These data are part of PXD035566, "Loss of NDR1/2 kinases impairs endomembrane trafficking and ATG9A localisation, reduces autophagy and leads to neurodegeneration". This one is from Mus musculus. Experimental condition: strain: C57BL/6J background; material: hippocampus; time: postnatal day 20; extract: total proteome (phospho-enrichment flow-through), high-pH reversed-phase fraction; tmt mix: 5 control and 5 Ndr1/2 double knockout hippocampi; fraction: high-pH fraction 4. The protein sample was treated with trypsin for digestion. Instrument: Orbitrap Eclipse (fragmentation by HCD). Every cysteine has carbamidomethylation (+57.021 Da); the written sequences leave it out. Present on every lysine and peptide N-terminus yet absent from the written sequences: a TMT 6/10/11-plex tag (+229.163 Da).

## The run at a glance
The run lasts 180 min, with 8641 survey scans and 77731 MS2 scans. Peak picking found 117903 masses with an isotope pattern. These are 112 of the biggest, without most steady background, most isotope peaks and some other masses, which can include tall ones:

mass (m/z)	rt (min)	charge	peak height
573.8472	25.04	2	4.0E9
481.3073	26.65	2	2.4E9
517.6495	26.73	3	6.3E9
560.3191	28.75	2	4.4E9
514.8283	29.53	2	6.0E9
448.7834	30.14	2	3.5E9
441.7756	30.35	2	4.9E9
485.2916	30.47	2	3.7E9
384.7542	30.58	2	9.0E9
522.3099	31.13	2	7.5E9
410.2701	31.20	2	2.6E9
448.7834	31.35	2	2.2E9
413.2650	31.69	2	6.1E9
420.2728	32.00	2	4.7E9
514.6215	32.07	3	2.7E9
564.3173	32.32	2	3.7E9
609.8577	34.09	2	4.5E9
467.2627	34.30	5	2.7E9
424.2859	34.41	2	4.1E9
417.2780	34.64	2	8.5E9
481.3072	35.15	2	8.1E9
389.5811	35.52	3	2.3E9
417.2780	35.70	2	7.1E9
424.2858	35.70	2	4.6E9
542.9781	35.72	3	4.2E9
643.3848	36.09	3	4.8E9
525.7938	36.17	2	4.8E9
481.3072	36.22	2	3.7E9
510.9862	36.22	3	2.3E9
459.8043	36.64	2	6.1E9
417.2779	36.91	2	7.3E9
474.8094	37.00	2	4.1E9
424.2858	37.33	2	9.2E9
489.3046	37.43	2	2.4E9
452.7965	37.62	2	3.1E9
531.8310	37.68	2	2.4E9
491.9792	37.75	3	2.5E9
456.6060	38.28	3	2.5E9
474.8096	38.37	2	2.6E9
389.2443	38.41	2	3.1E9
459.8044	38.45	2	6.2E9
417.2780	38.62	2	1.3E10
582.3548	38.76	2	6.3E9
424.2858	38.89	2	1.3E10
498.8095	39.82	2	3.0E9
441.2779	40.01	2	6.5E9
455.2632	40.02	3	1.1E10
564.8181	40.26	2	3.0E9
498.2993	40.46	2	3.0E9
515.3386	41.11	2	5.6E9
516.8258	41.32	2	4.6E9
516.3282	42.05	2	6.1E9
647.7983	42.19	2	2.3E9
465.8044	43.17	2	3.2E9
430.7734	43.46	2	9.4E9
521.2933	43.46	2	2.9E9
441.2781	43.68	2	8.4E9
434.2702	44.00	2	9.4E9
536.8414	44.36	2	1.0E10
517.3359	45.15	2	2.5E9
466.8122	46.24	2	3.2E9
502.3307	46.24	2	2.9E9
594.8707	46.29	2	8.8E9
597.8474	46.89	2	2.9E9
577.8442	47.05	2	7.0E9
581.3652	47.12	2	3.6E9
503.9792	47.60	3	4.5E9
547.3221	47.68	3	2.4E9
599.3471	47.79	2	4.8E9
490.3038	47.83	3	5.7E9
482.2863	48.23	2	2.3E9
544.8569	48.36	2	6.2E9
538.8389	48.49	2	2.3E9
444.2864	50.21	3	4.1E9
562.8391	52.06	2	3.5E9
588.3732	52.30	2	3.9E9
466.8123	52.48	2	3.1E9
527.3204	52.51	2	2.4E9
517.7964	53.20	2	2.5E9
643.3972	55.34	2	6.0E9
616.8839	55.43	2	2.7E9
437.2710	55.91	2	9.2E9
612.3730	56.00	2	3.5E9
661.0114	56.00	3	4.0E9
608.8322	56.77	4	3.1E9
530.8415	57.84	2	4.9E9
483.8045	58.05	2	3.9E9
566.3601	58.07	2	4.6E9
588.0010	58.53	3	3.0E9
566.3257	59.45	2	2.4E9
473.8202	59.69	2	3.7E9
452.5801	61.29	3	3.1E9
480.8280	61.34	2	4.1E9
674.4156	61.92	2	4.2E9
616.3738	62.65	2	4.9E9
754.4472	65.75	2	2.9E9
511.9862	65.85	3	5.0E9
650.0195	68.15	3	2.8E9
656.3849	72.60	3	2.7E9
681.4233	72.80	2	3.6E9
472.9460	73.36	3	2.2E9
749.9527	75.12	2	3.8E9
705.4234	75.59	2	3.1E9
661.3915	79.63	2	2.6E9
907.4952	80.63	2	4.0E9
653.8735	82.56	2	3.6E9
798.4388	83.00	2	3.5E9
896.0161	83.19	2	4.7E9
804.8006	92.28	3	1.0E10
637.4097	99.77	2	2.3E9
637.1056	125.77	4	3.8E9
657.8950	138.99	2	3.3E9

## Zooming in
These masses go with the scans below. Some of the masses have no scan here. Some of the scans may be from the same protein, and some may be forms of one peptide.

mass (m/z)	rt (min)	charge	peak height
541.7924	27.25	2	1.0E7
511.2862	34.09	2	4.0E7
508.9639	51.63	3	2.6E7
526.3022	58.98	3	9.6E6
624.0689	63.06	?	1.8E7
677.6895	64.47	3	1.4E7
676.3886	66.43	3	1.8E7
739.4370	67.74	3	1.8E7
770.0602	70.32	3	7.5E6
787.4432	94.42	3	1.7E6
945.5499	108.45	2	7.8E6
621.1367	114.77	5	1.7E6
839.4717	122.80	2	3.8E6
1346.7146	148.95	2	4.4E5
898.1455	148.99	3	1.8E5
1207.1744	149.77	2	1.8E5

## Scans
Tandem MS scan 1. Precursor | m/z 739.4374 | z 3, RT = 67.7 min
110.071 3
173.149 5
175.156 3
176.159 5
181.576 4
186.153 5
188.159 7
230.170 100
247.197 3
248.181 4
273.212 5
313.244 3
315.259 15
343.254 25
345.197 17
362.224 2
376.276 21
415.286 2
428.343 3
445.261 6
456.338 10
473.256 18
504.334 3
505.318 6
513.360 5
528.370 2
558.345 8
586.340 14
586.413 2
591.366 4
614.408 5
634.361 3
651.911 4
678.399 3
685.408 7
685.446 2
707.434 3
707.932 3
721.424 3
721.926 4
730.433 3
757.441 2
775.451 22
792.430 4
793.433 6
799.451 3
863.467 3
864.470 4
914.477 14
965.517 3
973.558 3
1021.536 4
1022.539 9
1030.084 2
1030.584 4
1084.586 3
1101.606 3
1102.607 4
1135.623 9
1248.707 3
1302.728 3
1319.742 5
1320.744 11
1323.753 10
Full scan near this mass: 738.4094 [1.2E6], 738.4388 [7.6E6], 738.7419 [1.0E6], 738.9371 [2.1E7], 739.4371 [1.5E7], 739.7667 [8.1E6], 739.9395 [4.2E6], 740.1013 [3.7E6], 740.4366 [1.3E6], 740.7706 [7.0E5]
Labelled peaks: {"y1 +K": 376.276, "y2 +Q": 504.334, "y3 +S": 591.366, "y4 +S": 678.399, "y5 +P": 775.451, "y8++ +IGK": 651.911, "b1 +D": 345.197, "b2 +Q": 473.256, "b3 +L": 586.340, "b4 +V": 685.408, "b5 +N": 799.451, "b6 +D": 914.477, "b8 +IG": 1084.586, "b9++ +K": 721.424, "y5-H2O": 757.441, "a2": 445.261, "a3": 558.345, "int IGK": 528.370, "cleaved tag": 230.170, "b9++ iso1": 721.926}
Sequence: DQLVNDIGKPSSQK (prob. 0.90)
From: Diacylglycerol kinase eta (Dgkh, D3YXJ0)

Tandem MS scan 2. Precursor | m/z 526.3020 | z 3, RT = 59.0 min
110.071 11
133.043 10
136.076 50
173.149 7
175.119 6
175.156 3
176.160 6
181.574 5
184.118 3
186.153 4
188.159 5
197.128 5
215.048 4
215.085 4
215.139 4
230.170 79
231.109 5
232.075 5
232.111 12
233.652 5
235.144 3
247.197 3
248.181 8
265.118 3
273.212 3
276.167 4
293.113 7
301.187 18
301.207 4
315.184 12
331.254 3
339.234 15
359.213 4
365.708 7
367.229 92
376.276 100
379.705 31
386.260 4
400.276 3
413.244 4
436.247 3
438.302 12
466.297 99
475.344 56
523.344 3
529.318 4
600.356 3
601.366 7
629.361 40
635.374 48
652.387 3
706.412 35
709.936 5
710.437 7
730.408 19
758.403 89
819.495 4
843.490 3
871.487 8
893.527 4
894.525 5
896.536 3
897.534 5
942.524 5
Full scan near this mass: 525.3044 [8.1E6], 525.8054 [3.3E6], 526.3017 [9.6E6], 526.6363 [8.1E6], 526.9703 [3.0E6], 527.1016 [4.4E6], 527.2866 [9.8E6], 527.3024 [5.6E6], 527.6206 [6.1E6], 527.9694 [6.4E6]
Labelled peaks: {"y1 +K": 376.276, "y2 +V": 475.344, "y3 +C": 635.374, "y4 +A": 706.412, "y5 +I": 819.495, "b1 +H": 367.229, "b1++": 184.118, "b2 +V": 466.297, "b2++": 233.652, "b3 +Y": 629.361, "b3++": 315.184, "b4 +E": 758.403, "b4++": 379.705, "b5 +I": 871.487, "b5++": 436.247, "b6 +A": 942.524, "a1": 339.234, "a2": 438.302, "a3": 601.366, "a4": 730.408, "a5": 843.490, "int AC": 232.075, "int YE-CO": 265.118, "int YE": 293.113, "imm(H)": 110.071, "imm(C(cam))": 133.043, "imm(Y)": 136.076, "cleaved tag": 230.170}
Sequence: HVYEIACVK (prob. 0.99)
From: Large ribosomal subunit protein uL11m (Mrpl11, Q9CQF0)

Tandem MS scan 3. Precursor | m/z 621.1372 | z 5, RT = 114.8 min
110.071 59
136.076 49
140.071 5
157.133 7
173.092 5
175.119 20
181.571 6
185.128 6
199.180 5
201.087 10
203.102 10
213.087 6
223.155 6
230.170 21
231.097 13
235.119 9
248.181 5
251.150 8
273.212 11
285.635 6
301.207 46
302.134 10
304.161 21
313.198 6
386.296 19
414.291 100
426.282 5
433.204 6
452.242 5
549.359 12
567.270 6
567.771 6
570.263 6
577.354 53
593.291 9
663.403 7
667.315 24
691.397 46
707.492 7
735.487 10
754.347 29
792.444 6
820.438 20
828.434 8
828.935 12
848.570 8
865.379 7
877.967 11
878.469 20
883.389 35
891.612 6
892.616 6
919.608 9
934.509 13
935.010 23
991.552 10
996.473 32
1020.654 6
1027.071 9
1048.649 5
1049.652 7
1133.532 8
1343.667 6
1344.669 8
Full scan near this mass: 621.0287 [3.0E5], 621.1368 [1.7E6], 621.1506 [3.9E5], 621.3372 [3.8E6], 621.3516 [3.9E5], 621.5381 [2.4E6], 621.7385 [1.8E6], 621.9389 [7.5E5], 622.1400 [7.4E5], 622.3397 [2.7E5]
Labelled peaks: {"y1 +R": 175.119, "y2 +E": 304.161, "y3 +E": 433.204, "y4 +H": 570.263, "y4++": 285.635, "y5 +P": 667.315, "y6 +S": 754.347, "y7 +E": 883.389, "y8 +L": 996.473, "y9 +H": 1133.532, "y9++": 567.270, "y11 +PL": 1343.667, "y14++ +GRV": 828.434, "y15++ +V": 877.967, "y16++ +L": 934.509, "b1 +A": 301.207, "b2 +L": 414.291, "b3 +Y": 577.354, "b4 +N": 691.397, "b5 +E": 820.438, "y7-H2O": 865.379, "a1": 273.212, "a2": 386.296, "a3": 549.359, "a4": 663.403, "a5": 792.444, "int AL-CO": 157.133, "int EA-CO": 173.092, "int AL": 185.128, "int EA": 201.087, "int ET-CO": 203.102, "int ET-H2O": 213.087, "int LH-CO": 223.155, "int ET": 231.097, "int PH": 235.119, "int LH": 251.150, "int TEA": 302.134, "int VGR": 313.198, "int LVGR": 426.282, "imm(H)": 110.071, "imm(Y)": 136.076, "cleaved tag": 230.170, "y9++ iso1": 567.771, "y14++ iso1": 828.935, "y15++ iso1": 878.469, "y16++ iso1": 935.010, "y11 iso1": 1344.669}
Sequence: ALYNETEALLVGRVPLHLESPHEER (prob. 0.99)
From: Diacylglycerol kinase eta (Dgkh, D3YXJ0)

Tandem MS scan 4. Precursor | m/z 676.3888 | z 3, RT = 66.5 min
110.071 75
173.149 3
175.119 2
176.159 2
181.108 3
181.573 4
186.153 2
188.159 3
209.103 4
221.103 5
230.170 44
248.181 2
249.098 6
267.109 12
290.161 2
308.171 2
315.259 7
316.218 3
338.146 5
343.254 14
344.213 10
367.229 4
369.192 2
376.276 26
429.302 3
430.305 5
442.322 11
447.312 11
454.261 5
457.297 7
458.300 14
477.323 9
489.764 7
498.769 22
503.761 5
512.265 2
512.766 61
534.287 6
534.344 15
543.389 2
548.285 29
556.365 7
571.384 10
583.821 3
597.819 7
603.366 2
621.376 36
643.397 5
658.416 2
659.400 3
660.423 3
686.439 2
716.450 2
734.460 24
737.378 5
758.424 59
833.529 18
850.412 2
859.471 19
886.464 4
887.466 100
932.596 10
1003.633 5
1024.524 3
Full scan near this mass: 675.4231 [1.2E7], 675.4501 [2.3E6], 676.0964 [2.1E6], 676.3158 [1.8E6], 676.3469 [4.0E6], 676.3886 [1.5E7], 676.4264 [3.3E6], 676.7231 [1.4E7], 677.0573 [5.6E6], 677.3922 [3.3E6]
Labelled peaks: {"y1 +K": 376.276, "y2 +A": 447.312, "y3 +S": 534.344, "y4 +S": 621.376, "y5 +I": 734.460, "y6 +V": 833.529, "y7 +V": 932.596, "y8 +A": 1003.633, "b1 +I": 343.254, "b2 +V": 442.322, "b3 +N": 556.365, "b4 +S": 643.397, "b5 +D": 758.424, "b6 +E": 887.466, "b7 +H": 1024.524, "b7++": 512.766, "b8++ +A": 548.285, "b9++ +V": 597.819, "y2-H2O": 429.302, "y4-H2O": 603.366, "y5-H2O": 716.450, "b7-H2O++": 503.761, "a1": 315.259, "a6": 859.471, "int HA-CO": 181.108, "int HA": 209.103, "int EH-H2O": 249.098, "int EH": 267.109, "int HAV": 308.171, "int EHA": 338.146, "imm(H)": 110.071, "cleaved tag": 230.170}
Sequence: IVNSDEHAVVISSAK (prob. 0.99)
From: Diacylglycerol kinase eta (Dgkh, D3YXJ0)

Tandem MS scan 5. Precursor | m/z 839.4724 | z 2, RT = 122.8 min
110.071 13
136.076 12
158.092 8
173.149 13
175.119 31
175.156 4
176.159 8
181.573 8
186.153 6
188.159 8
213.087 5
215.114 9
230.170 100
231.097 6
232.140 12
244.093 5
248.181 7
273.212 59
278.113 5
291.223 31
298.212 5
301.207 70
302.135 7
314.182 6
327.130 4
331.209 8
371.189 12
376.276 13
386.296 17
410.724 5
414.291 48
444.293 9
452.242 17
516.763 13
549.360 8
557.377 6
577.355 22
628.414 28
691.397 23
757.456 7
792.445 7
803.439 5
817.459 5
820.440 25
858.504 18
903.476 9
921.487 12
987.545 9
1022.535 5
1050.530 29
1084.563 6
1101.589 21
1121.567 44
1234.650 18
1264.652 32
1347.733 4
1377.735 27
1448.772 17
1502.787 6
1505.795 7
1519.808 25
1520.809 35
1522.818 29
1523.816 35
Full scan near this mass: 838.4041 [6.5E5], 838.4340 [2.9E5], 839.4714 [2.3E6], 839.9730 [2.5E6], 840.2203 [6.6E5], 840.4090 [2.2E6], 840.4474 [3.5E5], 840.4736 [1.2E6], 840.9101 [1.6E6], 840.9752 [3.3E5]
Relative to scan 3, the neutral mass is about 1423.72 Da lighter. The peaks in common include scan 3's b1, b2, b3, b4, b5 and y1.
Labelled peaks: {"y1 +R": 175.119, "y2 +G": 232.140, "y3 +V": 331.209, "y4 +L": 444.293, "y5 +L": 557.377, "y6 +A": 628.414, "y7 +E": 757.456, "y8 +T": 858.504, "y9 +E": 987.545, "y10 +N": 1101.589, "y11 +Y": 1264.652, "y12 +L": 1377.735, "b1 +A": 301.207, "b2 +L": 414.291, "b3 +Y": 577.355, "b4 +N": 691.397, "b5 +E": 820.440, "b6 +T": 921.487, "b7 +E": 1050.530, "b8 +A": 1121.567, "b9 +L": 1234.650, "b10 +L": 1347.733, "y1-NH3": 158.092, "y2-NH3": 215.114, "y3-NH3": 314.182, "y10-NH3": 1084.563, "b6-H2O": 903.476, "a1": 273.212, "a2": 386.296, "a3": 549.360, "a5": 792.445, "a7": 1022.535, "int ET-H2O": 213.087, "int ET": 231.097, "int NE": 244.093, "int YN": 278.113, "int ALL": 298.212, "int TEA": 302.135, "imm(Y)": 136.076, "cleaved tag": 230.170}
Sequence: ALYNETEALLVGR (prob. 0.99)
From: Diacylglycerol kinase eta (Dgkh, D3YXJ0)

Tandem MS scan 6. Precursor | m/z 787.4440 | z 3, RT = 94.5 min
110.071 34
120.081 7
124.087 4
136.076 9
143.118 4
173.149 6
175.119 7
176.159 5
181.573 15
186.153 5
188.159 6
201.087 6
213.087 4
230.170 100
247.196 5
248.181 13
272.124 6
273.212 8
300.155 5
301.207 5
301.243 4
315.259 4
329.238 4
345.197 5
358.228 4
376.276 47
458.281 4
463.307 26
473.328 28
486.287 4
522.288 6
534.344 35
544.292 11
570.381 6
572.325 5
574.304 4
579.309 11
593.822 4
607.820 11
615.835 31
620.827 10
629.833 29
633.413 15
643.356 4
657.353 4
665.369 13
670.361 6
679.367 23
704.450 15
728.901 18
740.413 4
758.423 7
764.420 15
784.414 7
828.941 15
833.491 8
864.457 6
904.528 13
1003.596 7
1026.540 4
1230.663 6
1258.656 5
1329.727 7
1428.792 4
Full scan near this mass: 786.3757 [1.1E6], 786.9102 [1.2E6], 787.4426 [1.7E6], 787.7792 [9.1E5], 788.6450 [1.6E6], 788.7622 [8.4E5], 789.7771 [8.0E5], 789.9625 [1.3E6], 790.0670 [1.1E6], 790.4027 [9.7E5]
Labelled peaks: {"y1 +K": 376.276, "y2 +S": 463.307, "y3 +A": 534.344, "y4 +V": 633.413, "y5 +A": 704.450, "y6 +E": 833.491, "y7 +A": 904.528, "y8 +V": 1003.596, "b1 +A": 301.207, "b3 +QD": 544.292, "b7++": 522.288, "b8++ +N": 579.309, "b9 +T": 1258.656, "b9++": 629.833, "b10++ +V": 679.367, "b11++ +V": 728.901, "b12++ +A": 764.420, "b13++ +E": 828.941, "b14++ +A": 864.457, "y12-H2O": 1428.792, "b5-NH3": 784.414, "b7-NH3": 1026.540, "b9-H2O++": 620.827, "b10-H2O++": 670.361, "a1": 273.212, "a9": 1230.663, "int AE": 201.087, "int AEA": 272.124, "int VAE": 300.155, "cleaved tag": 230.170}
Sequence: AQDRTLENTVVAEAVASK (prob. 0.99)
From: Diacylglycerol kinase eta (Dgkh, D3YXJ0)

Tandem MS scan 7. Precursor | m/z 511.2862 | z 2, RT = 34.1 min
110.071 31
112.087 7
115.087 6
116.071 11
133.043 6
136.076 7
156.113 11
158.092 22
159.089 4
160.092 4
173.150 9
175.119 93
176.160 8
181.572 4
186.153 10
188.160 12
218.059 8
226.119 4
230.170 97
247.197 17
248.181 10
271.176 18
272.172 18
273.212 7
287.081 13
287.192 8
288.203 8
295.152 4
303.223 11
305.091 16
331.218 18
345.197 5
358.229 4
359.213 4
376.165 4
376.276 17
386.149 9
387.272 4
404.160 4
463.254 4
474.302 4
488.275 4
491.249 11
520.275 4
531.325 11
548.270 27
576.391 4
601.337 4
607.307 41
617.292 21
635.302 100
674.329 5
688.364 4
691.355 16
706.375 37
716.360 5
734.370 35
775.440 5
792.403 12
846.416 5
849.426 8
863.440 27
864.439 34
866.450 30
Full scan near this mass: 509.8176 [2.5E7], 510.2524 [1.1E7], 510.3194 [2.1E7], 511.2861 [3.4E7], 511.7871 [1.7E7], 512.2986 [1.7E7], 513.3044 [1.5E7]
Labelled peaks: {"y1 +R": 175.119, "y2 +L": 288.203, "y3 +V": 387.272, "y4 +S": 474.302, "y5 +G": 531.325, "y6 +C": 691.355, "b1 +T": 331.218, "b2 +C": 491.249, "b3 +G": 548.270, "b4 +S": 635.302, "b5 +V": 734.370, "y1-NH3": 158.092, "y2-NH3": 271.176, "y6-NH3": 674.329, "b4-H2O": 617.292, "b5-H2O": 716.360, "a1": 303.223, "a2": 463.254, "a3": 520.275, "a4": 607.307, "a5": 706.375, "int CG": 218.059, "int CGS-H2O": 287.081, "int CGS": 305.091, "int CGSV": 404.160, "imm(R-NH3)": 112.087, "imm(C(cam))": 133.043, "cleaved tag": 230.170}
Sequence: TCGSVLR (prob. 0.99)
From: Diacylglycerol kinase eta (Dgkh, D3YXJ0) (or a close relative)

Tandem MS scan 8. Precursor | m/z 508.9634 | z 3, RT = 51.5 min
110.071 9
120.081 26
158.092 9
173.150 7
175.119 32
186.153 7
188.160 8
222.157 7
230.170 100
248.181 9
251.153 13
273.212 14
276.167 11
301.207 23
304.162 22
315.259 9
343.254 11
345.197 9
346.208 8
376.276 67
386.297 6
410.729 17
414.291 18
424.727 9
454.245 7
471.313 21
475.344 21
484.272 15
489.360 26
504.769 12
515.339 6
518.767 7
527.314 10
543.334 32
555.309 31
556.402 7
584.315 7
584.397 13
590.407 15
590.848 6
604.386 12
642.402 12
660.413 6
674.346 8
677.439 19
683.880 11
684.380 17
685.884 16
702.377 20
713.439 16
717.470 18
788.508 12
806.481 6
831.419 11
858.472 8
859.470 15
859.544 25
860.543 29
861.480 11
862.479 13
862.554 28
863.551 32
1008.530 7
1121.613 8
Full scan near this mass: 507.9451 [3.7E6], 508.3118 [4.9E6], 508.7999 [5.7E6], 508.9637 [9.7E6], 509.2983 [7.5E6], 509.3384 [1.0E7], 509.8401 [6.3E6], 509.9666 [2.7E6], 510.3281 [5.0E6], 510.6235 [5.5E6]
Labelled peaks: {"y1 +K": 376.276, "y2 +L": 489.360, "y3 +T": 590.407, "y4 +S": 677.439, "y5 +E": 806.481, "y8++ +RAF": 590.848, "b1 +D": 345.197, "b2++ +R": 251.153, "b5++ +AFE": 424.727, "b7++ +ST": 518.767, "y4-NH3": 660.413, "b2-NH3": 484.272, "b3-NH3": 555.309, "b4-NH3": 702.377, "b5-NH3": 831.419, "imm(F)": 120.081, "cleaved tag": 230.170}
Sequence: DRAFESTLK (prob. 0.99)
From: Diacylglycerol kinase eta (Dgkh, D3YXJ0)

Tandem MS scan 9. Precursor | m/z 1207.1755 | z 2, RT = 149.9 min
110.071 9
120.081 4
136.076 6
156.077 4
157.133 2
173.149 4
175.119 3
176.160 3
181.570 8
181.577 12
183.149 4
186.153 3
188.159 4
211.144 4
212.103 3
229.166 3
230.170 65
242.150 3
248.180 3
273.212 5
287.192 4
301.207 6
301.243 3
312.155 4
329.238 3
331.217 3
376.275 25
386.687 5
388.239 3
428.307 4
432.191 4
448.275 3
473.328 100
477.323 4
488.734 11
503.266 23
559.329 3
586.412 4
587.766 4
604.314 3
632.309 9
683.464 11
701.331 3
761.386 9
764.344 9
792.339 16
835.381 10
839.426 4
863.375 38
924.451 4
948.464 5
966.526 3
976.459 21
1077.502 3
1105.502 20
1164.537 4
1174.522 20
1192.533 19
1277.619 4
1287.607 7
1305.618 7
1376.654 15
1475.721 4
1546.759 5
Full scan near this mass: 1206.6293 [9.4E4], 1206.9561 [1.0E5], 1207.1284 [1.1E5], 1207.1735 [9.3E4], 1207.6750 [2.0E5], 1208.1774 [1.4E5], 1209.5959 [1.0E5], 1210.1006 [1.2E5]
Labelled peaks: {"y1 +K": 376.275, "y2 +P": 473.328, "y3 +I": 586.412, "y4 +P": 683.464, "b1 +G": 287.192, "b2 +T": 388.239, "b3 +D": 503.266, "b4 +E": 632.309, "b5 +C": 792.339, "b6 +A": 863.375, "b7 +I": 976.459, "b8 +E": 1105.502, "b9 +S": 1192.533, "b10 +I": 1305.618, "b11 +A": 1376.654, "b12 +V": 1475.721, "b13 +A": 1546.759, "b9-H2O": 1174.522, "b10-H2O": 1287.607, "a4": 604.314, "a5": 764.344, "a6": 835.381, "a7": 948.464, "a8": 1077.502, "a9": 1164.537, "a10": 1277.619, "int IP-CO": 183.149, "int IP": 211.144, "int AVA": 242.150, "cleaved tag": 230.170}
Sequence: GTDECAIESIAVAAIPIPK (prob. 0.99)
From: Dipeptidyl peptidase 1 (Ctsc, P97821)

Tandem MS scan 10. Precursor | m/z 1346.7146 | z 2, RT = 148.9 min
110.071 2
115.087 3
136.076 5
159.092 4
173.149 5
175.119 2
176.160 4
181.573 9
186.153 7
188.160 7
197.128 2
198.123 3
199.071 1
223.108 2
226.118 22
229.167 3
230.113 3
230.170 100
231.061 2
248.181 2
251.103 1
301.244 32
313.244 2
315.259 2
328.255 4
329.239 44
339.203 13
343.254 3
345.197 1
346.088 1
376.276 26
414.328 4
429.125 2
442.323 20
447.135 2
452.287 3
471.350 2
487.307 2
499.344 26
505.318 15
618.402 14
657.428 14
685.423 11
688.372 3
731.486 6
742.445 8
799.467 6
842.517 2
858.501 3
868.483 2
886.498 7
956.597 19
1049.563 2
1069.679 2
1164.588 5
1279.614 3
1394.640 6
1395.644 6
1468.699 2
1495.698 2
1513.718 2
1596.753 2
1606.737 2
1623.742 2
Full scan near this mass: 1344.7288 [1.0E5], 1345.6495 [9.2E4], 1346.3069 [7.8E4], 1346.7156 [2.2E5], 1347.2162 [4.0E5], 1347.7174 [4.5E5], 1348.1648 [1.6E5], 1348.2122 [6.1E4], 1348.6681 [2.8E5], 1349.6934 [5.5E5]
Labelled peaks: {"y1 +K": 376.276, "y2 +E": 505.318, "y3 +L": 618.402, "y4 +I": 731.486, "y6 +PQ": 956.597, "y7 +L": 1069.679, "b1 +V": 329.239, "b2 +L": 442.323, "b3 +G": 499.344, "b4 +W": 685.423, "b5 +G": 742.445, "b6 +G": 799.467, "b7 +S": 886.498, "b8 +Y": 1049.563, "b9 +D": 1164.588, "b10 +D": 1279.614, "b11 +D": 1394.640, "b12 +T": 1495.698, "b13 +Q": 1623.742, "y2-H2O": 487.307, "y5-NH3": 842.517, "b7-H2O": 868.483, "a1": 301.244, "a2": 414.328, "a3": 471.350, "a4": 657.428, "a7": 858.501, "int PQ-CO": 198.123, "int SY-CO": 223.108, "int PQ": 226.118, "int TQ": 230.113, "int DD": 231.061, "int SY": 251.103, "int QLP": 339.203, "int DDD": 346.088, "int DDDT": 447.135, "int LPQI": 452.287, "imm(Y)": 136.076, "imm(W)": 159.092, "cleaved tag": 230.170, "b11 iso1": 1395.644}
Sequence: VLGWGGSYDDDTQLPQILEK (prob. 0.99)
From: Diacylglycerol kinase eta (Dgkh, D3YXJ0)

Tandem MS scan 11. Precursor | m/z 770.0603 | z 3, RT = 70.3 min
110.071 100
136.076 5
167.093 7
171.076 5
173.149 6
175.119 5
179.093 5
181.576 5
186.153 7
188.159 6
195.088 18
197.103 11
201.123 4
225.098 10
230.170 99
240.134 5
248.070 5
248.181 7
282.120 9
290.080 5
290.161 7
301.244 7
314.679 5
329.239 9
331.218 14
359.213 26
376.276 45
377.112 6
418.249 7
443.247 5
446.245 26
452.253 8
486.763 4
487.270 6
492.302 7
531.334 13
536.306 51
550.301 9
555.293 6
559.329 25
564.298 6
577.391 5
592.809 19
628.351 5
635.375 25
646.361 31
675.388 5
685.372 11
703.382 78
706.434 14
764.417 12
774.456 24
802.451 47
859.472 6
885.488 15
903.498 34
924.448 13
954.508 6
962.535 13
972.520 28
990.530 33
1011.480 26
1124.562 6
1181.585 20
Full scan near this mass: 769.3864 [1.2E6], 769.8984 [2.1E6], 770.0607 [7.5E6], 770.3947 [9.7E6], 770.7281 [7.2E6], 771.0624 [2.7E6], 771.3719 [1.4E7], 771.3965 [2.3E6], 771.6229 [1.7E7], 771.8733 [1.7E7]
Labelled peaks: {"y1 +K": 376.276, "y2 +C": 536.306, "y3 +V": 635.375, "y4 +E": 764.417, "y5 +C": 924.448, "y6 +S": 1011.480, "y7 +L": 1124.562, "y8 +G": 1181.585, "b1 +E": 359.213, "b2 +S": 446.245, "b3 +L": 559.329, "b4 +S": 646.361, "b5 +G": 703.382, "b6 +V": 802.451, "b7 +T": 903.498, "b8 +S": 990.530, "b9++ +H": 564.298, "b10++ +G": 592.809, "b4-H2O": 628.351, "b5-H2O": 685.372, "b7-H2O": 885.488, "b8-H2O": 972.520, "b9-H2O++": 555.293, "a1": 331.218, "a2": 418.249, "a3": 531.334, "a5": 675.388, "a6": 774.456, "a8": 962.535, "int HG-CO": 167.093, "int HG": 195.088, "int SH-CO": 197.103, "int SL": 201.123, "int SH": 225.098, "int SC": 248.070, "int SHG": 282.120, "int CE": 290.080, "int SCE": 377.112, "imm(H)": 110.071, "cleaved tag": 230.170}
Sequence: ESLSGVTSHGLSCEVCK (prob. 0.99)
From: Diacylglycerol kinase eta (Dgkh, D3YXJ0)

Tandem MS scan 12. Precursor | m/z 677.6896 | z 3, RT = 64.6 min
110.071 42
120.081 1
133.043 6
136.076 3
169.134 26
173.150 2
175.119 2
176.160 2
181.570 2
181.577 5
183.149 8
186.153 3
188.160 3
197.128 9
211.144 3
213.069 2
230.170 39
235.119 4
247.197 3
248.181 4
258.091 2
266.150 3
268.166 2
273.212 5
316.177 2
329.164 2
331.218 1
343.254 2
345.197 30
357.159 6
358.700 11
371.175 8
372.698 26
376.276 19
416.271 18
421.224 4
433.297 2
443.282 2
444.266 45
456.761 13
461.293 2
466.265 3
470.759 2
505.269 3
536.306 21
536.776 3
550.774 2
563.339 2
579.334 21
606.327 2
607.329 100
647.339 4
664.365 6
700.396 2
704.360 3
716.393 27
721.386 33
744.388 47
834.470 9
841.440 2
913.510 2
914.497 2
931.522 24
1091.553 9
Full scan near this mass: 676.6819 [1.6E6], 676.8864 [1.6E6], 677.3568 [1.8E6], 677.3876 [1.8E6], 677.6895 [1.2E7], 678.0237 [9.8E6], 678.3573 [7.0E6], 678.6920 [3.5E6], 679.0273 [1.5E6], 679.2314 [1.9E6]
Labelled peaks: {"y1 +K": 376.276, "y2 +C": 536.306, "y3 +Q": 664.365, "y4 +G": 721.386, "y5 +L": 834.470, "y6 +P": 931.522, "y6++": 466.265, "y7 +C": 1091.553, "b1 +D": 345.197, "b2 +V": 444.266, "b3 +Y": 607.329, "b4 +H": 744.388, "b4++": 372.698, "b5 +P": 841.440, "b5++": 421.224, "b6++ +V": 470.759, "b7++ +C": 550.774, "y3-NH3": 647.339, "y4-NH3": 704.360, "y6-NH3": 914.497, "a2": 416.271, "a3": 579.334, "a4": 716.393, "int PV-CO": 169.134, "int PL-CO": 183.149, "int PV": 197.128, "int PL": 211.144, "int HP": 235.119, "int CP": 258.091, "int PLG": 268.166, "int PVC": 357.159, "int CPL": 371.175, "imm(H)": 110.071, "imm(C(cam))": 133.043, "imm(Y)": 136.076, "cleaved tag": 230.170}
Sequence: DVYHPVCPLGQCK (prob. 0.99)
From: Diacylglycerol kinase eta (Dgkh, D3YXJ0)

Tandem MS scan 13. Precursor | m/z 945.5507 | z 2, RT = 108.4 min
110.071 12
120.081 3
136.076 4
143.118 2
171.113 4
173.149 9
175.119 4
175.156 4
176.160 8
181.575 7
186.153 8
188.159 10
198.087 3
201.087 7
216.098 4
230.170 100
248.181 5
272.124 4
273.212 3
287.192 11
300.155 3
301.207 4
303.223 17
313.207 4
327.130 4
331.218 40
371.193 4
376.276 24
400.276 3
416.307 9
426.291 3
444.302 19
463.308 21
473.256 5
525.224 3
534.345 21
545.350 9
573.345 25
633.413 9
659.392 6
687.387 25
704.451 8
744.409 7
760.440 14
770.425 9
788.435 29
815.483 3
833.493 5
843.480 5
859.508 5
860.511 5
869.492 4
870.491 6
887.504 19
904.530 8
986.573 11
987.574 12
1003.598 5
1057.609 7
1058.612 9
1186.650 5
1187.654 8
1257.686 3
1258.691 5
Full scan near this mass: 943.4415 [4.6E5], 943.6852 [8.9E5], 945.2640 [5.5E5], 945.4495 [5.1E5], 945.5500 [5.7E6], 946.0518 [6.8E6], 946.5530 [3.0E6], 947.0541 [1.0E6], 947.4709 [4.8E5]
Against scan 6, the neutral mass is about 470.22 Da lighter. The peaks in common include scan 6's y1, y2, y3, y4, y5, y6, y7 and y8. Moved by the same mass: scan 6's b9 to 788.435 (b5 here).
Labelled peaks: {"y1 +K": 376.276, "y2 +S": 463.308, "y3 +A": 534.345, "y4 +V": 633.413, "y5 +A": 704.451, "y6 +E": 833.493, "y7 +A": 904.530, "y8 +V": 1003.598, "b1 +T": 331.218, "b2 +L": 444.302, "b3 +E": 573.345, "b4 +N": 687.387, "b5 +T": 788.435, "b6 +V": 887.504, "b7 +V": 986.573, "b8 +A": 1057.609, "b9 +E": 1186.650, "b10 +A": 1257.686, "y6-H2O": 815.483, "b2-H2O": 426.291, "b5-H2O": 770.425, "b6-H2O": 869.492, "a1": 303.223, "a2": 416.307, "a3": 545.350, "a4": 659.392, "a5": 760.440, "a6": 859.508, "int VA-CO": 143.118, "int VA": 171.113, "int NT-H2O": 198.087, "int AE": 201.087, "int NT": 216.098, "int AEA": 272.124, "int VAE": 300.155, "int VAEA": 371.193, "cleaved tag": 230.170, "a6 iso1": 860.511, "b7 iso1": 987.574, "b8 iso1": 1058.612}
Sequence: TLENTVVAEAVASK (prob. 0.99)
From: Diacylglycerol kinase eta (Dgkh, D3YXJ0)

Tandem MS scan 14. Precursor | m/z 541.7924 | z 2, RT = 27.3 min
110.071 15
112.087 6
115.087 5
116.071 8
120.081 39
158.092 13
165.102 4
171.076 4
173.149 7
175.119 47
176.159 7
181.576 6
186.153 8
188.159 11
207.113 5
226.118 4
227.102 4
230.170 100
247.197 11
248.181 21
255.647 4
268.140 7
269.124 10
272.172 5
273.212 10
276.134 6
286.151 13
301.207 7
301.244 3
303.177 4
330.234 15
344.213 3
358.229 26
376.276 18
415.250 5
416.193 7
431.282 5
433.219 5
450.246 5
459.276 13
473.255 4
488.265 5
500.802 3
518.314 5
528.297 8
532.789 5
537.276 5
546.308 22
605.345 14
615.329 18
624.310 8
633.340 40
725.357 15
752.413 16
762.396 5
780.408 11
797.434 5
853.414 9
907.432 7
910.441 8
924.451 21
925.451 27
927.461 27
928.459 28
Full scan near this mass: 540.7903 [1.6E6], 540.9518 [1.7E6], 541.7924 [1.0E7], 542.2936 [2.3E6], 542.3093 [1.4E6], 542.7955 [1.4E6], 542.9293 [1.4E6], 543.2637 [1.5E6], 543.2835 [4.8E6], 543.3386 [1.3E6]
Labelled peaks: {"y1 +R": 175.119, "y2 +Q": 303.177, "y3 +F": 450.246, "y4 +S": 537.276, "y5 +S": 624.310, "y6 +T": 725.357, "b1 +Q": 358.229, "b2 +T": 459.276, "b3 +S": 546.308, "b4 +S": 633.340, "b5 +F": 780.408, "y1-NH3": 158.092, "y2-NH3": 286.151, "y3-NH3": 433.219, "b3-H2O": 528.297, "b4-H2O": 615.329, "b5-H2O": 762.396, "a1": 330.234, "a2": 431.282, "a3": 518.314, "a4": 605.345, "a5": 752.413, "precursor-H2O++": 532.789, "int FQ": 276.134, "imm(R-NH3)": 112.087, "imm(F)": 120.081, "cleaved tag": 230.170}
Sequence: QTSSFQR (prob. 0.99)
From: Diacylglycerol kinase eta (Dgkh, D3YXJ0)

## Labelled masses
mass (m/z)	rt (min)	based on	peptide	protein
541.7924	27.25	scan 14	QTSSFQR	Dgkh
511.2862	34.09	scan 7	TCGSVLR	Dgkh (or a close relative)
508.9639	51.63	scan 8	DRAFESTLK	Dgkh
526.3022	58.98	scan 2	HVYEIACVK	Mrpl11
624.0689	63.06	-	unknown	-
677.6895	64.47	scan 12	DVYHPVCPLGQCK	Dgkh
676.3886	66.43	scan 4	IVNSDEHAVVISSAK	Dgkh
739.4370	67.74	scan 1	DQLVNDIGKPSSQK	Dgkh
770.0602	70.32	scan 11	ESLSGVTSHGLSCEVCK	Dgkh
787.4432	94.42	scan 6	AQDRTLENTVVAEAVASK	Dgkh
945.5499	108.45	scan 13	TLENTVVAEAVASK	Dgkh
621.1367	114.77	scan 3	ALYNETEALLVGRVPLHLESPHEER	Dgkh
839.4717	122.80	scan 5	ALYNETEALLVGR	Dgkh
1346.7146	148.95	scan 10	VLGWGGSYDDDTQLPQILEK	Dgkh
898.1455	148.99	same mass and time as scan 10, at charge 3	VLGWGGSYDDDTQLPQILEK	Dgkh
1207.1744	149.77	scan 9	GTDECAIESIAVAAIPIPK	Ctsc

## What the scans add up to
- Scans 1, 3, 4, 5, 6, 7, 8, 10, 11, 12, 13 and 14: 12 peptides of Diacylglycerol kinase eta (Dgkh, D3YXJ0). These scans cover residues 72-78, 191-207, 264-270, 289-301, 423-442, 496-510, 526-543, 594-607, 941-949 and 1048-1072 of its 1211 residues. 1 of the peptides could also come from a close relative.